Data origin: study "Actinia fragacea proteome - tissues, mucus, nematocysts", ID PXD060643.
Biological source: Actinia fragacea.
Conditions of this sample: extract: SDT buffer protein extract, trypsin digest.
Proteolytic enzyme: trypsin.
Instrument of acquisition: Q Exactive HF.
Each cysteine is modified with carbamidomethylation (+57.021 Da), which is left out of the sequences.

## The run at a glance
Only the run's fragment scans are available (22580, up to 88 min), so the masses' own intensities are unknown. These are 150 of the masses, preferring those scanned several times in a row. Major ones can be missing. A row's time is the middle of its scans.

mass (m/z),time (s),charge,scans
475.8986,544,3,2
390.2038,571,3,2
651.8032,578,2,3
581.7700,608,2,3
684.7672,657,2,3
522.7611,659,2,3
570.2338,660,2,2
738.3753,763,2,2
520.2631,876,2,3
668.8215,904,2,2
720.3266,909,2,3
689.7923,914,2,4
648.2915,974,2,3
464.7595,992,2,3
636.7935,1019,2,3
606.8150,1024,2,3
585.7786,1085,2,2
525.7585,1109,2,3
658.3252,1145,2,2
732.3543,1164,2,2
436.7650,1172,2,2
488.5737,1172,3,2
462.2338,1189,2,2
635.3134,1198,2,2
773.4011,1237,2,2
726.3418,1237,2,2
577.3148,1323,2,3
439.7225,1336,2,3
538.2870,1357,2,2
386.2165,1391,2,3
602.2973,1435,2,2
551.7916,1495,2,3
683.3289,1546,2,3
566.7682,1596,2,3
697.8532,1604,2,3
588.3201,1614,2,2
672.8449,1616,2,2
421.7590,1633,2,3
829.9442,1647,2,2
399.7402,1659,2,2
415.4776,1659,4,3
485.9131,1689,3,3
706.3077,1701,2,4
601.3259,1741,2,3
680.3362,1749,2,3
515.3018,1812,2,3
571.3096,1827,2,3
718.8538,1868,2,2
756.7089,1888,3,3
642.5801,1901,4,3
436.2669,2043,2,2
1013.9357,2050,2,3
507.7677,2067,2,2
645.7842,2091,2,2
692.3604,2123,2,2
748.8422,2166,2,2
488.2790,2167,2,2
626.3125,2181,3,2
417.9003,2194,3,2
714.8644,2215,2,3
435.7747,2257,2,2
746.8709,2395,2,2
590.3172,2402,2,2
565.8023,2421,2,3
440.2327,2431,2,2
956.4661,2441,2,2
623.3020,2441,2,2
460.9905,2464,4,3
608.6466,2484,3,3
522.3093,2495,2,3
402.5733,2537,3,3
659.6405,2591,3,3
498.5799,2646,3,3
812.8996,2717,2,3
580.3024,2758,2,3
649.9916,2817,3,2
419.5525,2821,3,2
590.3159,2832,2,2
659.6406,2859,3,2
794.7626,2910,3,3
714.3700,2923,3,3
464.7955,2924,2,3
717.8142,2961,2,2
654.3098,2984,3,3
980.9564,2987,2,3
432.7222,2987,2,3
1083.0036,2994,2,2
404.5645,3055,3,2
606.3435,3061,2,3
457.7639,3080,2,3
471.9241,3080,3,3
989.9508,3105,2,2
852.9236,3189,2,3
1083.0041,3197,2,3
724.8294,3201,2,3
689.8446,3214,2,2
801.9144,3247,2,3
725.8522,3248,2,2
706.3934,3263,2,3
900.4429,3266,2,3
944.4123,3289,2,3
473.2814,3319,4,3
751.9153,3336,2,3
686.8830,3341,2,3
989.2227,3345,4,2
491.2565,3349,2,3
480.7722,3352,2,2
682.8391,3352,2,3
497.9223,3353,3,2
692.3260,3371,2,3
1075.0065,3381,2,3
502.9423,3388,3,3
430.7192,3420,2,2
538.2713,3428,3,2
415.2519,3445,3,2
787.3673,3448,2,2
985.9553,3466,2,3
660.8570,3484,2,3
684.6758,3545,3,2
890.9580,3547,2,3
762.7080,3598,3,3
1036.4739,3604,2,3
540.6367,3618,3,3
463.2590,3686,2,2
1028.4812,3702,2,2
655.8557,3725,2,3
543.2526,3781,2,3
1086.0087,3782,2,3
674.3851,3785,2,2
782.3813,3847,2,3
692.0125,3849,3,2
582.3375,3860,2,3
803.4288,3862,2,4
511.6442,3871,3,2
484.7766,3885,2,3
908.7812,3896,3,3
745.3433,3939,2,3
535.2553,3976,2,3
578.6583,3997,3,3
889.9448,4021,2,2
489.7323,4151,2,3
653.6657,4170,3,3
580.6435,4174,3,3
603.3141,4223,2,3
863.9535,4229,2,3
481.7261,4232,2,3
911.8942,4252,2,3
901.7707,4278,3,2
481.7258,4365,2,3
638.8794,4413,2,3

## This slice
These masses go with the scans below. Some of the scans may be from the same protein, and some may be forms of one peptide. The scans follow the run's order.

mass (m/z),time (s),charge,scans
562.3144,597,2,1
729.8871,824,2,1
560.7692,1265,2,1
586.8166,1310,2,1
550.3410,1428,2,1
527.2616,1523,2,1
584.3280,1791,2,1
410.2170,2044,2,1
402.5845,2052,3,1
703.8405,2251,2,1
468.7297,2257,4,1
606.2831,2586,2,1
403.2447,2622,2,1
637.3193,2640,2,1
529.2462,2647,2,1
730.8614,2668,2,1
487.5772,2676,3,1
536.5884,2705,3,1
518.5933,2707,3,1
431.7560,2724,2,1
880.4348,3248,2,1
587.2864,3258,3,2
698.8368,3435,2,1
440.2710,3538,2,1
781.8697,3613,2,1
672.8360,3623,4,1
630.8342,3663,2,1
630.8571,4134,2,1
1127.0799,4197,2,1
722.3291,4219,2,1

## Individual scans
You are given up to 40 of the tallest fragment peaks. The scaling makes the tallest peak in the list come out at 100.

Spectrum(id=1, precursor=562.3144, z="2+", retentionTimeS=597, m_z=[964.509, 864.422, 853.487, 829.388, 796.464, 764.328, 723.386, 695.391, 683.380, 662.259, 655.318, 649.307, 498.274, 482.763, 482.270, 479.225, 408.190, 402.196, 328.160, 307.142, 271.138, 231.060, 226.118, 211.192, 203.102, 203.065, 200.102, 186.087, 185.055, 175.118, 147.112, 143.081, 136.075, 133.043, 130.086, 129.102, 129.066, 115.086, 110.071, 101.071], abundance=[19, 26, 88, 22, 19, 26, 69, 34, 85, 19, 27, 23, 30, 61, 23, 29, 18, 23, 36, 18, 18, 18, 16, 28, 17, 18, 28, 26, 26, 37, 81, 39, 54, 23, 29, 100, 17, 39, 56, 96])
Assignment: AAQGIGHASAIK
Posterior probability: 99%
Explained peaks:
129.10: y1-H2O
101.07: immonium Q
853.49: y9
683.38: y7
147.11: y1
482.76: y10-NH3++
110.07: immonium H
143.08: b2
115.09: a2
328.16: b4
130.09: y1-NH3
200.10: int AQ
186.09: int QG
864.42: b10
482.27: y10-H2O++
796.46: y8
964.51: y10-NH3
271.14: b3

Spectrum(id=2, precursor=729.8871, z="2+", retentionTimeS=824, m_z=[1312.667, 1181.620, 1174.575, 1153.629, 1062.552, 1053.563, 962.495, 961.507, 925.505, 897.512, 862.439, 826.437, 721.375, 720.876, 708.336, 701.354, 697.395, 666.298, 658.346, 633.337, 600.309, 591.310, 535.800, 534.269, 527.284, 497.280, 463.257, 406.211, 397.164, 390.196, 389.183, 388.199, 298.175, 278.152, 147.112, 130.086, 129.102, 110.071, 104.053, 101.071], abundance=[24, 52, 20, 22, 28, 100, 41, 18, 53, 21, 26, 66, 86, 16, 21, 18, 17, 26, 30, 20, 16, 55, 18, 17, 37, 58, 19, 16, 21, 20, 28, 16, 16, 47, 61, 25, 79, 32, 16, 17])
Assignment: RKPDSIEVQQMK
Posterior probability: 99%
Explained peaks:
1053.56: b9
721.38: prec-NH3++
129.10: y1-H2O
826.44: b7
147.11: y1
497.28: b4
591.31: b10++
925.51: b8
1181.62: b10
278.15: y2
962.50: y8
527.28: b9++
389.18: y3-NH3
130.09: y1-NH3
1312.67: b11
1153.63: a10
897.51: a8
633.34: y5
1174.58: y10
463.26: b8++
101.07: immonium Q
697.40: b6
534.27: y4
720.88: prec-H2O++
104.05: immonium M
388.20: y3-H2O
406.21: y3

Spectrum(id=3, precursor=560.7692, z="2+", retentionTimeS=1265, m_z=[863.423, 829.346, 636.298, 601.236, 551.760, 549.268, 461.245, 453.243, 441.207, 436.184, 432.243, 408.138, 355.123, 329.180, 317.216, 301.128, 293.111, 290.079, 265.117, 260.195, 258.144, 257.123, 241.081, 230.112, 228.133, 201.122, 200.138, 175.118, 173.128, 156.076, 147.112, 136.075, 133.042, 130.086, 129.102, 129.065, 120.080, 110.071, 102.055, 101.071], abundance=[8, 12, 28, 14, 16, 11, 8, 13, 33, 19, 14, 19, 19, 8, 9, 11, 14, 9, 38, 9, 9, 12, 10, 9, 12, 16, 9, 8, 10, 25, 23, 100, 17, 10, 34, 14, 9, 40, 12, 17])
Assignment: QENLSLCEK
Posterior probability: 99%
Explained peaks:
129.10: y1-H2O
636.30: y5
147.11: y1
355.12: b3-NH3
436.18: y3
133.04: immonium C(cam)
101.07: a1
551.76: prec-H2O++
102.06: immonium E
549.27: y4
130.09: y1-NH3
241.08: b2-NH3
258.14: y2-H2O
230.11: a2
863.42: y7

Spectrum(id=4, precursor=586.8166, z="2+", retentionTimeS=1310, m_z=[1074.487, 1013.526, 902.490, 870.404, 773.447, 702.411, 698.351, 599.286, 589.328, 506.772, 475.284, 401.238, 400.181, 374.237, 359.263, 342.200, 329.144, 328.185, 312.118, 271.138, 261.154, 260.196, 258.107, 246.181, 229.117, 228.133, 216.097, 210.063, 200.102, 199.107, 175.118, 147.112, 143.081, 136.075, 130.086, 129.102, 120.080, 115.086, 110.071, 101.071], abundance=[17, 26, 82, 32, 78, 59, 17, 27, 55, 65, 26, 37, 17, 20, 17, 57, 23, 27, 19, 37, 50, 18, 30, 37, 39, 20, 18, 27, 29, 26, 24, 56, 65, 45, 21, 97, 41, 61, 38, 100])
Assignment: AAQEALNTLNK
Posterior probability: 99%
Explained peaks:
101.07: immonium Q
129.10: y1-H2O
902.49: y8
773.45: y7
143.08: b2
506.77: y9-H2O++
115.09: a2
702.41: y6
147.11: y1
589.33: y5
261.15: y2
271.14: b3
258.11: int QE
200.10: int AQ
475.28: y4
1013.53: y9-NH3
329.14: int AQE
130.09: y1-NH3
228.13: int LN
374.24: y3
216.10: int NT
400.18: b4

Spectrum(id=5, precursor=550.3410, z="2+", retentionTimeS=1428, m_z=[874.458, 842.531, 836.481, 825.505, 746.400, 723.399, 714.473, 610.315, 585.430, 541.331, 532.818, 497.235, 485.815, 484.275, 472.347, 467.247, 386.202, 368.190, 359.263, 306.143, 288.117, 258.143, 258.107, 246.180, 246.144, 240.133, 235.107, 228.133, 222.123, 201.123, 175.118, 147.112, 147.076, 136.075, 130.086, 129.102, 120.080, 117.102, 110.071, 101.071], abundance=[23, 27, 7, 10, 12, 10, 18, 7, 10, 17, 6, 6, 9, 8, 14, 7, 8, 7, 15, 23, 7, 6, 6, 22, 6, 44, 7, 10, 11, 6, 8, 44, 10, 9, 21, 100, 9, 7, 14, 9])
Assignment: EKQEILLVK
Posterior probability: 99%
Explained peaks:
129.10: y1-H2O
240.13: b2-H2O
147.11: y1
842.53: y7
246.18: y2
130.09: y1-NH3
714.47: y6
541.33: prec-H2O++
359.26: y3
472.35: y4
825.51: y7-NH3
585.43: y5
723.40: b6-H2O
485.82: y8++
101.07: immonium Q
386.20: b3
484.28: int QEIL
368.19: b3-H2O
836.48: b7-H2O
610.32: b5-H2O
497.24: b4-H2O
258.14: b2
258.11: int QE

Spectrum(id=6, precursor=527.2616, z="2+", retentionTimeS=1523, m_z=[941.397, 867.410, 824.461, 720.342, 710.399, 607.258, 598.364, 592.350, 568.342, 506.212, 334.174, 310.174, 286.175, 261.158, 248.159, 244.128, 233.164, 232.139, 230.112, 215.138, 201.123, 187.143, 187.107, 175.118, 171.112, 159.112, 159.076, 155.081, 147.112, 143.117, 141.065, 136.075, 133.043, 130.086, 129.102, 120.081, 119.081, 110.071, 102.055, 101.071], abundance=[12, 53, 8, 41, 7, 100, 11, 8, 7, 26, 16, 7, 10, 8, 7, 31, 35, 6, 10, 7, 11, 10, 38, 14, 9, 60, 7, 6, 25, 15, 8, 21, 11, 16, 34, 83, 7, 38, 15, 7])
Assignment: SVFITGCNR
Posterior probability: 99%
Explained peaks:
607.26: y5
120.08: immonium F
159.11: a2
867.41: y7
720.34: y6
187.11: b2
233.16: int FI-CO
506.21: y4
334.17: b3
175.12: y1
133.04: immonium C(cam)
187.14: int IT-CO
141.07: int TG-H2O
261.16: int FI
159.08: int TG
215.14: int IT

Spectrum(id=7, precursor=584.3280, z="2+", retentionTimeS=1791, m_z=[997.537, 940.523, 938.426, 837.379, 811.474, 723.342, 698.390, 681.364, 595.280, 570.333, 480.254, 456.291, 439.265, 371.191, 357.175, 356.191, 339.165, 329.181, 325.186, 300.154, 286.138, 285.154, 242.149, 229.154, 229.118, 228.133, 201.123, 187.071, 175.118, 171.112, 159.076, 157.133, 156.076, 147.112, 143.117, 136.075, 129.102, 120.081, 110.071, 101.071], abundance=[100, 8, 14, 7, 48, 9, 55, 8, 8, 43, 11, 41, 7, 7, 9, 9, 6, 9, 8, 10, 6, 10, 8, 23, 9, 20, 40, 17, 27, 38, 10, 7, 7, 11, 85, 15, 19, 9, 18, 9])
Assignment: AVGELQNPAIR
Posterior probability: 99%
Explained peaks:
997.54: y9
143.12: a2
698.39: y6
811.47: y7
570.33: y5
456.29: y4
171.11: b2
175.12: y1
228.13: b3
187.07: int GE
300.15: int GEL
159.08: int GE-CO
357.18: b4
101.07: immonium Q
329.18: a4
356.19: int LQN
940.52: y8
242.15: int LQ
681.36: y6-NH3
439.27: y4-NH3
371.19: int ELQ
339.17: b4-H2O
286.14: int VGE

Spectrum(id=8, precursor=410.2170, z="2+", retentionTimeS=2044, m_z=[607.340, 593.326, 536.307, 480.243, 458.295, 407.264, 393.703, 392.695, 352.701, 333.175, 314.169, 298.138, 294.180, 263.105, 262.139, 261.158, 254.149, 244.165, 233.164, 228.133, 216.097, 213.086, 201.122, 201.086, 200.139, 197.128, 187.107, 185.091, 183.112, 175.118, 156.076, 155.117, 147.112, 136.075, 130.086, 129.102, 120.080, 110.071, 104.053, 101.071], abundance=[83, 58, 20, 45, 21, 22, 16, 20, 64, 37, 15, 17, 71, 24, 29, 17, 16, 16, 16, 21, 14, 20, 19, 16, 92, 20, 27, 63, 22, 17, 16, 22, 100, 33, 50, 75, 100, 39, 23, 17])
Assignment: DPAEIFK
Posterior probability: 99%
Explained peaks:
147.11: y1
120.08: immonium F
607.34: y5
129.10: y1-H2O
294.18: y2
352.70: y6++
185.09: a2
130.09: y1-NH3
407.26: y3
213.09: b2
536.31: y4
261.16: int IF
298.14: int PAE
201.09: int AE
233.16: int IF-CO
314.17: int AEI

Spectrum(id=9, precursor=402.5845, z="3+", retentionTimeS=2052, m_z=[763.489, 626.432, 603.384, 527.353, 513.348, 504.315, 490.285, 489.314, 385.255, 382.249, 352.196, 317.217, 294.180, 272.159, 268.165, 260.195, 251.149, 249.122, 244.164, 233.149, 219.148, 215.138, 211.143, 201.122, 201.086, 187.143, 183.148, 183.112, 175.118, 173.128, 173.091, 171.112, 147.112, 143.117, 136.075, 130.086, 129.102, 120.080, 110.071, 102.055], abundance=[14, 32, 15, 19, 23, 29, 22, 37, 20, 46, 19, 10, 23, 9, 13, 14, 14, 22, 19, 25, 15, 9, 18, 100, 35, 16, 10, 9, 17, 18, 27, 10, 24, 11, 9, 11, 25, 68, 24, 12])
Assignment: DITLHLKPLR
Posterior probability: 99%
Explained peaks:
201.12: a2
382.25: y6++
489.31: y8++
626.43: y5
110.07: immonium H
513.35: y4
385.26: y3
352.20: int TLH
175.12: y1
763.49: y6

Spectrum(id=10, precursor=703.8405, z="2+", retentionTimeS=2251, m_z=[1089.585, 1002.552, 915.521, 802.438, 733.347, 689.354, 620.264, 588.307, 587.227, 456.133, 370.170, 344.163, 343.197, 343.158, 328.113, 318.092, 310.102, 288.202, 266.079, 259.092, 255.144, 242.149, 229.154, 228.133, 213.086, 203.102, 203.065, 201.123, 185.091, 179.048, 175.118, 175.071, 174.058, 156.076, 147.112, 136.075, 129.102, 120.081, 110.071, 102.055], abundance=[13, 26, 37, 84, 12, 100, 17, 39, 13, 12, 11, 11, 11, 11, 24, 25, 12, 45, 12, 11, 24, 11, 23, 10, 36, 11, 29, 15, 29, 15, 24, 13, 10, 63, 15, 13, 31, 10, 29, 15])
Assignment: SDDSSLITGQDIR
Posterior probability: 99%
Explained peaks:
689.35: y6
802.44: y7
288.20: y2
588.31: y5
915.52: y8
203.07: b2
1002.55: y9
318.09: b3
175.12: y1
201.12: int SL
1089.59: y10
587.23: b6-H2O
175.07: a2

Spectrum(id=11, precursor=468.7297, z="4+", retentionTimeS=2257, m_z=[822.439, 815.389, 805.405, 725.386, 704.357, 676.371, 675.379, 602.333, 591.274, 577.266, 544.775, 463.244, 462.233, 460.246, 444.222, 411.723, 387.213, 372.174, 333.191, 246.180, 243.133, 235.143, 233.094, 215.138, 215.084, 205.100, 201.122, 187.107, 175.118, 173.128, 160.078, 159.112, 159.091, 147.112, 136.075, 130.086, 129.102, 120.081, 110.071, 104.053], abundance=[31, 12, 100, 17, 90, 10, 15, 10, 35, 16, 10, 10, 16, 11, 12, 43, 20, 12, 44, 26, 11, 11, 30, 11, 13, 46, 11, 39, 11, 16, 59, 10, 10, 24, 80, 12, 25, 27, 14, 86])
Assignment: unassigned

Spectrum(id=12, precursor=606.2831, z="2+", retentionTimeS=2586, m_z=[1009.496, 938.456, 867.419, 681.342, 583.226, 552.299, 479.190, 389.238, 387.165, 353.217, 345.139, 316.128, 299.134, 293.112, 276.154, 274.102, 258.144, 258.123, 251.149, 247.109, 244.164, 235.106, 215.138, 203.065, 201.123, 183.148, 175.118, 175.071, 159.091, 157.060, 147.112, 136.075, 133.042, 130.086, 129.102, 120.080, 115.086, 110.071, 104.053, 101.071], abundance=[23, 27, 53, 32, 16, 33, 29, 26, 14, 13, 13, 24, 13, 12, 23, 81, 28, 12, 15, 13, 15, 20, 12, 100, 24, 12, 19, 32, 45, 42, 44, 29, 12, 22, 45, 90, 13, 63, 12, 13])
Assignment: SDAAWEYIEK
Posterior probability: 99%
Explained peaks:
203.07: b2
274.10: b3
867.42: y6
159.09: immonium W
129.10: y1-H2O
147.11: y1
552.30: y4
175.07: a2
681.34: y5
479.19: int WEY
136.08: immonium Y
258.14: y2-H2O
938.46: y7
389.24: y3
316.13: int WE
1009.50: y8
276.15: y2
130.09: y1-NH3
387.17: int AWE
345.14: b4
258.12: int AW
293.11: int EY

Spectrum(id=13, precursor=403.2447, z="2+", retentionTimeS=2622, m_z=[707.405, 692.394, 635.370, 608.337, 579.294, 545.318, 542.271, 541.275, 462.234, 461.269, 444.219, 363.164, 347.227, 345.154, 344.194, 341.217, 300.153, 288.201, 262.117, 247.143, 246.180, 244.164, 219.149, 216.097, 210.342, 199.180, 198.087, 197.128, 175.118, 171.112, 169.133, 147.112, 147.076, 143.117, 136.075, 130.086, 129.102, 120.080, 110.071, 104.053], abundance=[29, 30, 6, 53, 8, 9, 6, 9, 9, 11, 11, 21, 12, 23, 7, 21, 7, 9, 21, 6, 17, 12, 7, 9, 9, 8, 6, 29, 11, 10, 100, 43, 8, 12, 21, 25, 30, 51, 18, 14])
Assignment: LGLEFVK
Posterior probability: 45%
Other candidates: IGLEFVK (45%)
The I/L forms fit the peaks equally well.
Explained peaks for the first candidate:
120.08: immonium F
147.11: y1
692.39: y6
129.10: y1-H2O
130.09: y1-NH3
246.18: y2
143.12: a2
171.11: b2
300.15: int GLE
635.37: y5

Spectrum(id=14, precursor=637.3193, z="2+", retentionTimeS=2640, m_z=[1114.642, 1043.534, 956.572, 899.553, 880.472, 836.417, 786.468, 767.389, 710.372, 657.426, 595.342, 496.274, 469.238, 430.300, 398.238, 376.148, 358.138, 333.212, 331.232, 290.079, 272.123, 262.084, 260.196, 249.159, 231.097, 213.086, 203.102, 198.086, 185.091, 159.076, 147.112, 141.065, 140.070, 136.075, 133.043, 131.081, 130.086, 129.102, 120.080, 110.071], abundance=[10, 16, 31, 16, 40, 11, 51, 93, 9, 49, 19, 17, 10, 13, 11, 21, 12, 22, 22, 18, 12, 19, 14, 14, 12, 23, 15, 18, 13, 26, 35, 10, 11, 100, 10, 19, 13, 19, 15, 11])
Assignment: ETYLGDVYSVK
Posterior probability: 99%
Explained peaks:
136.08: immonium Y
767.39: y7
880.47: y8
147.11: y1
213.09: b2-H2O
333.21: y3
376.15: b3-H2O
595.34: y5
129.10: y1-H2O
496.27: y4
1043.53: y9
203.10: a2
130.09: y1-NH3
272.12: int GDV
231.10: b2
710.37: y6

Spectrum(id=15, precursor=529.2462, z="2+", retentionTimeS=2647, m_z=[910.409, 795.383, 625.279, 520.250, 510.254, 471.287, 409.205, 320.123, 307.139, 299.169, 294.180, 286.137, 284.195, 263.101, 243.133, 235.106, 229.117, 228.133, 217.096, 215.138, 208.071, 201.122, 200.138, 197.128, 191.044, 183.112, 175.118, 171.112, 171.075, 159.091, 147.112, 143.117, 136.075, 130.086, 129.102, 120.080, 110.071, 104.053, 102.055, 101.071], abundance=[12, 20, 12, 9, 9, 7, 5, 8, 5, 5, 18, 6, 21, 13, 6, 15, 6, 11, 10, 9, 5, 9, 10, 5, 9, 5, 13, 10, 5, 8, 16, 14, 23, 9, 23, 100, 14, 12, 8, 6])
Assignment: FDGIDTDFK
Posterior probability: 99%
Explained peaks:
120.08: immonium F
129.10: y1-H2O
795.38: y7
294.18: y2
147.11: y1
235.11: a2
143.12: int GI-CO
263.10: b2
910.41: y8
625.28: y5
171.11: int GI
201.12: int ID-CO
130.09: y1-NH3
510.25: y4
320.12: b3
286.14: int DGI
229.12: int ID
409.21: y3

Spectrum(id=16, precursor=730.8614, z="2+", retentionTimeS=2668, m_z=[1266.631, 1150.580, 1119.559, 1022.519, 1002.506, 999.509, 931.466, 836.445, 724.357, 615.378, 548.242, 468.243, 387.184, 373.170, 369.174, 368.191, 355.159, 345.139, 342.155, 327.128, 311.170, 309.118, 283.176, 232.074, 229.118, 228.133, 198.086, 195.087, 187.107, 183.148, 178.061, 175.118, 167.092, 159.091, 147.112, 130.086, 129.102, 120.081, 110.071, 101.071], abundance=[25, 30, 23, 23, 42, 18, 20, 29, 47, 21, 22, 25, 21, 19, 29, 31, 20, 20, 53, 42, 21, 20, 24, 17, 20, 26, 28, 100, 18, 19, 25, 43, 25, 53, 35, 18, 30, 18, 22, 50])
Assignment: GHFLEEVTSWQK
Posterior probability: 60%
Other candidates: something unlisted (40%)
Explained peaks:
195.09: b2
342.16: b3
159.09: immonium W
101.07: immonium Q
147.11: y1
129.10: y1-H2O
1266.63: y10
167.09: a2
1119.56: y9
110.07: immonium H
130.09: y1-NH3
120.08: immonium F

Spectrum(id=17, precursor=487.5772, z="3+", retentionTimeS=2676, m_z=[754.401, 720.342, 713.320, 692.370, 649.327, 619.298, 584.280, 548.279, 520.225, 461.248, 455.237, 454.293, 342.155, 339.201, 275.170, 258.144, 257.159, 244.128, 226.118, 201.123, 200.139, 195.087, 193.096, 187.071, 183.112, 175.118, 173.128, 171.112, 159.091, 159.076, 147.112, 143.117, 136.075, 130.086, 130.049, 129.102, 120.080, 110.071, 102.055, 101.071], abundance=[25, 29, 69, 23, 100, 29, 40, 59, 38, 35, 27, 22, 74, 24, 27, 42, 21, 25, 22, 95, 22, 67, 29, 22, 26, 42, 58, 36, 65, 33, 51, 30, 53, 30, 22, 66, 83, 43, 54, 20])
Assignment: GHFLEEVTSWQK
Posterior probability: 99%
Explained peaks:
649.33: y5
201.12: int VT
120.08: immonium F
342.16: b3
713.32: b6
195.09: b2
129.10: y1-H2O
159.09: immonium W
548.28: y4
173.13: int VT-CO
102.06: immonium E
147.11: y1
110.07: immonium H
258.14: y2-NH3
584.28: b5
461.25: y3
130.09: y1-NH3
275.17: y2
455.24: b4
183.11: int VT-H2O
257.16: y2-H2O
101.07: immonium Q

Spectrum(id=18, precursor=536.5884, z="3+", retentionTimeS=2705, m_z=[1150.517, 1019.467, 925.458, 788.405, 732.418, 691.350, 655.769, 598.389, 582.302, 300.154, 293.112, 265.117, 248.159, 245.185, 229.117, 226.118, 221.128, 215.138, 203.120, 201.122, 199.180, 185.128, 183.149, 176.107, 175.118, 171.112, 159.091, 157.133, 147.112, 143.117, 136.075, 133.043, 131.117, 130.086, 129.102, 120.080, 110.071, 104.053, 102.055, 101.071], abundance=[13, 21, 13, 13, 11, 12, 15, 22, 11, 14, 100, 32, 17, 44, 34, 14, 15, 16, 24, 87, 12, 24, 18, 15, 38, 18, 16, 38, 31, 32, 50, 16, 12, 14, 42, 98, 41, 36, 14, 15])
Assignment: LALCMGNHELYMR
Posterior probability: 90%
Explained peaks:
136.08: immonium Y
110.07: immonium H
157.13: a2
175.12: y1
104.05: immonium M
185.13: b2
1019.47: y8
133.04: immonium C(cam)
655.77: y10++
102.06: immonium E
1150.52: y9
582.30: y4

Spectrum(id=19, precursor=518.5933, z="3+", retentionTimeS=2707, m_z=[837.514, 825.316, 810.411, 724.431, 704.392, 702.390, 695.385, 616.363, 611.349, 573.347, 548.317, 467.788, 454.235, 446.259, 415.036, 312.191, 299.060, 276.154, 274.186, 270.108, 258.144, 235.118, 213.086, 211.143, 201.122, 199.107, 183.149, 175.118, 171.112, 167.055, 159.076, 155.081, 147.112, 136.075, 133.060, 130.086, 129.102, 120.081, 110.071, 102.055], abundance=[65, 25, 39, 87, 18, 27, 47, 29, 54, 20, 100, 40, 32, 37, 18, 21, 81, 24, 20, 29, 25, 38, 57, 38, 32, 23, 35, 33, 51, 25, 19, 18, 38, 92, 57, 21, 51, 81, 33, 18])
Assignment: DCPHVESLVAGIEK
Posterior probability: 90%
Explained peaks:
129.10: y1-H2O
147.11: y1
446.26: y4
110.07: immonium H
616.36: y6
258.14: y2-H2O
825.32: b7
276.15: y2
130.09: y1-NH3
102.06: immonium E

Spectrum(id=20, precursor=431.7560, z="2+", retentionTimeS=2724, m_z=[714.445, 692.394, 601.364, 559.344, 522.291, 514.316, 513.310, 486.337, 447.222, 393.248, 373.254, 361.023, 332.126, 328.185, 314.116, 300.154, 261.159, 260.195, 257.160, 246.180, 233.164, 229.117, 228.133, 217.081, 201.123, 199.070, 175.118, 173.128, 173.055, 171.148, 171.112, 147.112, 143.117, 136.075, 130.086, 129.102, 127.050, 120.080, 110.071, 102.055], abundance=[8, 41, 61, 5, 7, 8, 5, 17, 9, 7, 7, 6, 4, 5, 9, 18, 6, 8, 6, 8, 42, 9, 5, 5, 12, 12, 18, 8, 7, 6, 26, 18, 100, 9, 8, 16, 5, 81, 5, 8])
Assignment: GLGLEFVK
Posterior probability: 90%
Other candidates: GIGLEFVK (5%)
The I/L forms fit the peaks equally well.
Explained peaks for the first candidate:
143.12: a2
120.08: immonium F
692.39: y6
171.11: b2
147.11: y1
300.15: int GLE
129.10: y1-H2O
447.22: int GLEF
130.09: y1-NH3
246.18: y2
102.06: immonium E
522.29: y4
393.25: y3
228.13: b3

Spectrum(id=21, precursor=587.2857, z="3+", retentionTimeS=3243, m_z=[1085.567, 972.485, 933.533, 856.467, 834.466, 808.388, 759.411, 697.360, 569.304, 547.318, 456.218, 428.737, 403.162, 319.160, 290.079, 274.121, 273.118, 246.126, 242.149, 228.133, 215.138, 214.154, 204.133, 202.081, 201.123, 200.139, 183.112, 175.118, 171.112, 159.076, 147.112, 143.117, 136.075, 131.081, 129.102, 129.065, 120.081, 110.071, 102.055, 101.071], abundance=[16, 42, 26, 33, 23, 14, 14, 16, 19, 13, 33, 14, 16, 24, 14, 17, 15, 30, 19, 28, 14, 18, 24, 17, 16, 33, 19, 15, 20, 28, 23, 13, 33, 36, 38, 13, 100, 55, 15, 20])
Assignment: ASNLECIFQQLHDGK
Posterior probability: 99%
Explained peaks:
120.08: immonium F
110.07: immonium H
972.49: y8
129.10: y1-H2O
131.08: a2
456.22: y4
200.14: int NL-CO
246.13: int CI-CO
228.13: int NL
159.08: b2
319.16: y3
204.13: y2
147.11: y1
101.07: immonium Q
242.15: int QL
569.30: y5
214.15: int QL-CO
202.08: int SN
274.12: int CI
403.16: int LEC
697.36: y6
1085.57: y9
102.06: immonium E
273.12: b3
290.08: int EC
808.39: y7-NH3

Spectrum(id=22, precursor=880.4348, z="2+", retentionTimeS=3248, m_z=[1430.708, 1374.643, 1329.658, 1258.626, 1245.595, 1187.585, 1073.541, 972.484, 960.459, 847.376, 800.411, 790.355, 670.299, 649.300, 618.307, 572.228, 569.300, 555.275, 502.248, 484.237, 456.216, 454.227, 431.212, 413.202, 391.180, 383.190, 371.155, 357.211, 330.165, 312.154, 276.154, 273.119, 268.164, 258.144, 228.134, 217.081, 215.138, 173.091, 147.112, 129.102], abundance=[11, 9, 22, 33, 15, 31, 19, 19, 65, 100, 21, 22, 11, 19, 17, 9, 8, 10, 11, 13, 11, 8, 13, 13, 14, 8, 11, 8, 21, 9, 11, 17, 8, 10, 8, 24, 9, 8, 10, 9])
The same neutral mass as scan 21, in a different charge state and at about the same time. Recurring here: scan 21's b3, y1, y4, y5 and y8.
Assignment: ASNLECIFQQLHDGK
Posterior probability: 90%
Explained peaks:
972.48: y8
273.12: b3
1245.60: y10
456.22: y4
147.11: y1
129.10: y1-H2O
1374.64: y11
569.30: y5

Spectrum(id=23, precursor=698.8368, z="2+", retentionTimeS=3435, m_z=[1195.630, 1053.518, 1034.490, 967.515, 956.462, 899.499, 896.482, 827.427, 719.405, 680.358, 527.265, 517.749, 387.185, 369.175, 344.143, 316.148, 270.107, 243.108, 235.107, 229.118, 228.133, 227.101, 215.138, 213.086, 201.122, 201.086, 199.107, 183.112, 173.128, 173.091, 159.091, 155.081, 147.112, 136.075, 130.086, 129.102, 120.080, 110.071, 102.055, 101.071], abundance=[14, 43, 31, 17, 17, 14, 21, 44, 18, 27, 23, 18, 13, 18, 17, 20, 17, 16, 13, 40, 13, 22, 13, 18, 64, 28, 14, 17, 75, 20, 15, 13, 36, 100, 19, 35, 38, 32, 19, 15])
Assignment: LDDPEFSADFIK
Posterior probability: 99%
Explained peaks:
201.12: a2
827.43: y7
1053.52: y9
229.12: b2
120.08: immonium F
147.11: y1
129.10: y1-H2O
680.36: y6
527.27: y9++
316.15: a3
102.06: immonium E
130.09: y1-NH3
956.46: y8
344.14: b3

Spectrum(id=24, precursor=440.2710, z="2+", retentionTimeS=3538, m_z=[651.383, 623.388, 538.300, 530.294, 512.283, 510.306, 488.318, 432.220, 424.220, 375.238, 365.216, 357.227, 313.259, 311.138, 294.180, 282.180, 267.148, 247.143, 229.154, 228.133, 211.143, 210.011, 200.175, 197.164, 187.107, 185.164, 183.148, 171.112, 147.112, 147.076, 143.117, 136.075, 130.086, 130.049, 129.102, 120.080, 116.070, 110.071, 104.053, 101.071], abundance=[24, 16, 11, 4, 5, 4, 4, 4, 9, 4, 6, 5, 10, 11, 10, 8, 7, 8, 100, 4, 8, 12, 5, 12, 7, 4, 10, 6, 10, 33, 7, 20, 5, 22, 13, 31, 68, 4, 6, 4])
Assignment: unknown

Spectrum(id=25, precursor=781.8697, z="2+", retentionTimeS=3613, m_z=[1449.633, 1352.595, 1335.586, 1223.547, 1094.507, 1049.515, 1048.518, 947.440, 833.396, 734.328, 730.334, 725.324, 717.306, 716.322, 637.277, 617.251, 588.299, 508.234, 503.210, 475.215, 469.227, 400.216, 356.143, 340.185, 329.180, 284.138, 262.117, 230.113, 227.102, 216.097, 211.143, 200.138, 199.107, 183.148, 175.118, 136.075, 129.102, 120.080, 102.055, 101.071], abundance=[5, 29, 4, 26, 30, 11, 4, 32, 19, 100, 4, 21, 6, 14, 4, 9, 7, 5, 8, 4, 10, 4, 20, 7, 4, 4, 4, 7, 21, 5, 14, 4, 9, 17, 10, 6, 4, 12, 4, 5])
Assignment: LPEEFNVPEMMAR
Posterior probability: 99%
Explained peaks:
734.33: y6
947.44: y8
1094.51: y9
1352.60: y11
1223.55: y10
227.10: int PE
725.32: y12++
356.14: int PEE
833.40: y7
183.15: a2
211.14: b2
716.32: y6-H2O
120.08: immonium F
469.23: b4
175.12: y1
199.11: int PE-CO
617.25: int PEEFN
503.21: int PEEF
340.19: b3
717.31: y6-NH3
508.23: y4
1449.63: y12
262.12: int FN
730.33: b6
637.28: y5
102.06: immonium E

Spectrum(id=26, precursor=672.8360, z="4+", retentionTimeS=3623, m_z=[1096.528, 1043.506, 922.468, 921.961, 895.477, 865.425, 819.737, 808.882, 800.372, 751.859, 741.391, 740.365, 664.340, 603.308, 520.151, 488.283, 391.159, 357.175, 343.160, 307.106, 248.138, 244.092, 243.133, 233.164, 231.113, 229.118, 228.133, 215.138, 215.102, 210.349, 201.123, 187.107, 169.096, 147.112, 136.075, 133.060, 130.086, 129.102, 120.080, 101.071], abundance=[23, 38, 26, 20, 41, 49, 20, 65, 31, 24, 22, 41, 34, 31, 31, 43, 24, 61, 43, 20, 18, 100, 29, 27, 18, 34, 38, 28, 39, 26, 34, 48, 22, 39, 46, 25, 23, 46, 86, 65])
Assignment: VDQFLDQLINYDKENIHDNNLK
Posterior probability: 99%
Explained peaks:
244.09: int DQ
120.08: immonium F
808.88: y13++
101.07: immonium Q
357.18: int LDQ
865.43: y14++
187.11: a2
136.08: immonium Y
129.10: y1-H2O
488.28: y4
343.16: b3
740.37: y6
215.10: b2
147.11: y1
228.13: int IN
1043.51: b17++
201.12: int LD-CO
229.12: int LD
603.31: b5
800.37: y13-NH3++
922.47: y15++ iso1
751.86: y12++
391.16: int DQF
1096.53: y9
130.09: y1-NH3
921.96: y15++

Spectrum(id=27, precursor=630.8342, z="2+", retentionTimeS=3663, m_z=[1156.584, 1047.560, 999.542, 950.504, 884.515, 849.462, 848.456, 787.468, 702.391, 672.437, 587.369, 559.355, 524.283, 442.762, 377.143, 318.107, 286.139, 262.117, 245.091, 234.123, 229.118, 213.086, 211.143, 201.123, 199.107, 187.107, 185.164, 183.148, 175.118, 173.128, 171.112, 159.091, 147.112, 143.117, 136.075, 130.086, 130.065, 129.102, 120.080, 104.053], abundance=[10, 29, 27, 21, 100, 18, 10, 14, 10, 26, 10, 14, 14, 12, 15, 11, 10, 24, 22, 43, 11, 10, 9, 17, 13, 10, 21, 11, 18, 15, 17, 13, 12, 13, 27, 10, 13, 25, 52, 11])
Assignment: NFDPDLTAVLR
Posterior probability: 99%
Explained peaks:
884.52: y8
120.08: immonium F
234.12: a2
999.54: y9
672.44: y6
262.12: b2
245.09: b2-NH3
175.12: y1
201.12: int DL-CO
171.11: int AV
377.14: b3
559.36: y5
787.47: y7
143.12: int AV-CO
442.76: y8++
229.12: int DL
213.09: int DP

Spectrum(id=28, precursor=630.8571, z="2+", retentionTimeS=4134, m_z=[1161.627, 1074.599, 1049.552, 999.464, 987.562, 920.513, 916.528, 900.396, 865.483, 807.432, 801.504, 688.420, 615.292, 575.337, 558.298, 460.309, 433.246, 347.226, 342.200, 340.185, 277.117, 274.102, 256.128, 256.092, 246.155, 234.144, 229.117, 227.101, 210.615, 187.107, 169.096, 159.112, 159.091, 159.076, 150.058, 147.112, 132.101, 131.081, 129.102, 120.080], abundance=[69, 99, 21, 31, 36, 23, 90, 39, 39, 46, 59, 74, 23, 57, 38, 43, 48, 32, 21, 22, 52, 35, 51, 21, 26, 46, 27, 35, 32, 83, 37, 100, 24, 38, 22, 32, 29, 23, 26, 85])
Assignment: VSSADLLDILSK
Posterior probability: 99%
Explained peaks:
159.11: a2
1074.60: y10
916.53: y8
187.11: b2
688.42: y6
1161.63: y11
801.50: y7
575.34: y5
256.13: b3-H2O
234.14: y2
460.31: y4
159.08: int SA
169.10: b2-H2O
987.56: y9
274.10: int SAD
347.23: y3
147.11: y1
229.12: int DL
129.10: y1-H2O
131.08: int SA-CO
342.20: int DLL
256.09: int SAD-H2O

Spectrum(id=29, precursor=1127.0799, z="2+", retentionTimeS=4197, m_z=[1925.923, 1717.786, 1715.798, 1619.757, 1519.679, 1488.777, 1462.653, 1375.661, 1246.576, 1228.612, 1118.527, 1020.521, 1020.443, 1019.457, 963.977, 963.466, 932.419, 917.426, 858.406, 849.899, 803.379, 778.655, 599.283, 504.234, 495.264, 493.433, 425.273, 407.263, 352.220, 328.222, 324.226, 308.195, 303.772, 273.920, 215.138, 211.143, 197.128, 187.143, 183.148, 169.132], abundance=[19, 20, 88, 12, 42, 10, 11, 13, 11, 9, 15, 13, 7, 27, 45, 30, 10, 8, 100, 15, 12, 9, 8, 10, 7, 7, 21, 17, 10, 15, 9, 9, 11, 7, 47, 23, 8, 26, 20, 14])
Assignment: TLLPLPVGSEQVSEAVEAEER
Posterior probability: 99%
Explained peaks:
858.41: y16++
1715.80: y16
215.14: b2
1519.68: y14
963.47: y18++
1019.46: y9
187.14: a2
211.14: int LP
425.27: b4
183.15: int LP-CO
1925.92: y18
407.26: b4-H2O
328.22: b3
1118.53: y10
849.90: y16-NH3++
803.38: y7
1462.65: y13
1246.58: y11
504.23: y4
932.42: y8
324.23: int LLP
308.20: int PLP
197.13: b2-H2O

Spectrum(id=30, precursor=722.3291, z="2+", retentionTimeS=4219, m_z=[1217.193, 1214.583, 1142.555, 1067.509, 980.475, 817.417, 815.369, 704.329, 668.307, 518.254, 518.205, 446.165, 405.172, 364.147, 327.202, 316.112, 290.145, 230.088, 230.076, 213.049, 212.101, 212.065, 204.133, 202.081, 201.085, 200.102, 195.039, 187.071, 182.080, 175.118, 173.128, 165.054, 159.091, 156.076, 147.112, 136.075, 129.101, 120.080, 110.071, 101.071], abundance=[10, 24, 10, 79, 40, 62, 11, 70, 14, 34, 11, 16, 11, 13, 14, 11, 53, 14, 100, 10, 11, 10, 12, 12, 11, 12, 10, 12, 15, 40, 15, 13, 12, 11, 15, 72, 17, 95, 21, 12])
Assignment: DNFSYLWLDDR
Posterior probability: 99%
Explained peaks:
230.08: b2
120.08: immonium F
1067.51: y8
136.08: immonium Y
704.33: y5
817.42: y6
290.15: y2
175.12: y1
980.48: y7
518.25: y4
1214.58: y9
446.17: b4-H2O
202.08: a2
159.09: immonium W
405.17: y3
212.07: b2-H2O
213.05: b2-NH3

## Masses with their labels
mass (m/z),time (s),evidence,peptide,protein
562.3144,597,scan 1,AAQGIGHASAIK,Dehydrogenase/reductase SDR family member 6 (A0A6P8HG57)
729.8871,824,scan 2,RKPDSIEVQQMK,Radixin-like (A0A6P8IQI0)
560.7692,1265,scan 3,QENLSLCEK,"LOW QUALITY PROTEIN: dynein beta chain, ciliary-like (A0A6P8HER0)"
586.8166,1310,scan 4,AAQEALNTLNK,"LOW QUALITY PROTEIN: dynein beta chain, ciliary-like (A0A6P8HER0)"
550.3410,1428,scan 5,EKQEILLVK,Radixin-like (A0A6P8IQI0)
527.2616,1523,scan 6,SVFITGCNR,Uncharacterized protein LOC116288521 (A0A6P8HF40)
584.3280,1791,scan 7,AVGELQNPAIR,"LOW QUALITY PROTEIN: dynein beta chain, ciliary-like (A0A6P8HER0)"
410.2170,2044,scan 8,DPAEIFK,"LOW QUALITY PROTEIN: dynein beta chain, ciliary-like (A0A6P8HER0)"
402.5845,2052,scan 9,DITLHLKPLR,"LOW QUALITY PROTEIN: dynein beta chain, ciliary-like (A0A6P8HER0)"
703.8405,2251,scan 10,SDDSSLITGQDIR,Dehydrogenase/reductase SDR family member 6 (A0A6P8HG57)
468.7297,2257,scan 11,unknown,-
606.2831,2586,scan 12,SDAAWEYIEK,"LOW QUALITY PROTEIN: dynein beta chain, ciliary-like (A0A6P8HER0)"
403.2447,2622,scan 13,LGLEFVK (I or L uncertain),Uncharacterized protein LOC116288521 (A0A6P8HF40)
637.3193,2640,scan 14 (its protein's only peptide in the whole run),ETYLGDVYSVK,legumain (A0A6P8ICH8) (rests on one peptide)
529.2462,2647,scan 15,FDGIDTDFK,"LOW QUALITY PROTEIN: dynein beta chain, ciliary-like (A0A6P8HER0)"
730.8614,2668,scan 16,GHFLEEVTSWQK (uncertain),"LOW QUALITY PROTEIN: dynein beta chain, ciliary-like (A0A6P8HER0), if the peptide is right"
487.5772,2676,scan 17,GHFLEEVTSWQK,"LOW QUALITY PROTEIN: dynein beta chain, ciliary-like (A0A6P8HER0)"
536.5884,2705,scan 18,LALCMGNHELYMR,Radixin-like (A0A6P8IQI0)
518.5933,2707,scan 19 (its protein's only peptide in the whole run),DCPHVESLVAGIEK,Uncharacterized protein LOC116306837 (A0A6P8IZ83) (rests on one peptide)
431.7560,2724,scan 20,GLGLEFVK,Uncharacterized protein LOC116288521 (A0A6P8HF40)
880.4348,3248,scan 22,ASNLECIFQQLHDGK,"LOW QUALITY PROTEIN: dynein beta chain, ciliary-like (A0A6P8HER0)"
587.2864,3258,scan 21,ASNLECIFQQLHDGK,"LOW QUALITY PROTEIN: dynein beta chain, ciliary-like (A0A6P8HER0)"
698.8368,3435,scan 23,LDDPEFSADFIK,"LOW QUALITY PROTEIN: dynein beta chain, ciliary-like (A0A6P8HER0)"
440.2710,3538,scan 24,unknown,-
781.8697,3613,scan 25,LPEEFNVPEMMAR,"LOW QUALITY PROTEIN: dynein beta chain, ciliary-like (A0A6P8HER0)"
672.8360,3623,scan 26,VDQFLDQLINYDKENIHDNNLK,"LOW QUALITY PROTEIN: dynein beta chain, ciliary-like (A0A6P8HER0)"
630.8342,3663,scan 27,NFDPDLTAVLR,"LOW QUALITY PROTEIN: dynein beta chain, ciliary-like (A0A6P8HER0)"
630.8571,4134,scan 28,VSSADLLDILSK,"LOW QUALITY PROTEIN: dynein beta chain, ciliary-like (A0A6P8HER0)"
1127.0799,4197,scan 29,TLLPLPVGSEQVSEAVEAEER,"LOW QUALITY PROTEIN: dynein beta chain, ciliary-like (A0A6P8HER0)"
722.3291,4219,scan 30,DNFSYLWLDDR,"LOW QUALITY PROTEIN: dynein beta chain, ciliary-like (A0A6P8HER0)"

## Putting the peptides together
- Scans 1 and 10: 2 peptides of Dehydrogenase/reductase SDR family member 6 (LOC116290964, A0A6P8HG57, Actinia tenebrosa). These scans cover residues 20-31 and 233-245 of its 254 residues.
- Scans 2, 5 and 18: 3 peptides of Radixin-like (LOC116303168, A0A6P8IQI0, Actinia tenebrosa). These scans cover residues 277-289, 291-302 and 367-375 of its 559 residues.
- Scans 3, 4, 7, 8, 9, 12, 15, 17, 21, 22, 23, 25, 26, 27, 28, 29 and 30: 16 peptides of LOW QUALITY PROTEIN: dynein beta chain, ciliary-like (LOC116291215, A0A6P8HER0, Actinia tenebrosa). These scans cover residues 160-180, 234-248, 283-292, 353-359, 663-673, 754-763, 983-993, 1344-1354, 1461-1472, 1515-1523, 1552-1560, 1579-1590, 3130-3140, 3189-3210, 3216-3227 and 4202-4214 of its 4456 residues. Scan 16 may belong here too.
- Scans 6, 13 and 20: 3 peptides of Uncharacterized protein LOC116288521 (LOC116288521, A0A6P8HF40, Actinia tenebrosa). These scans cover residues 8-24 of its 256 residues.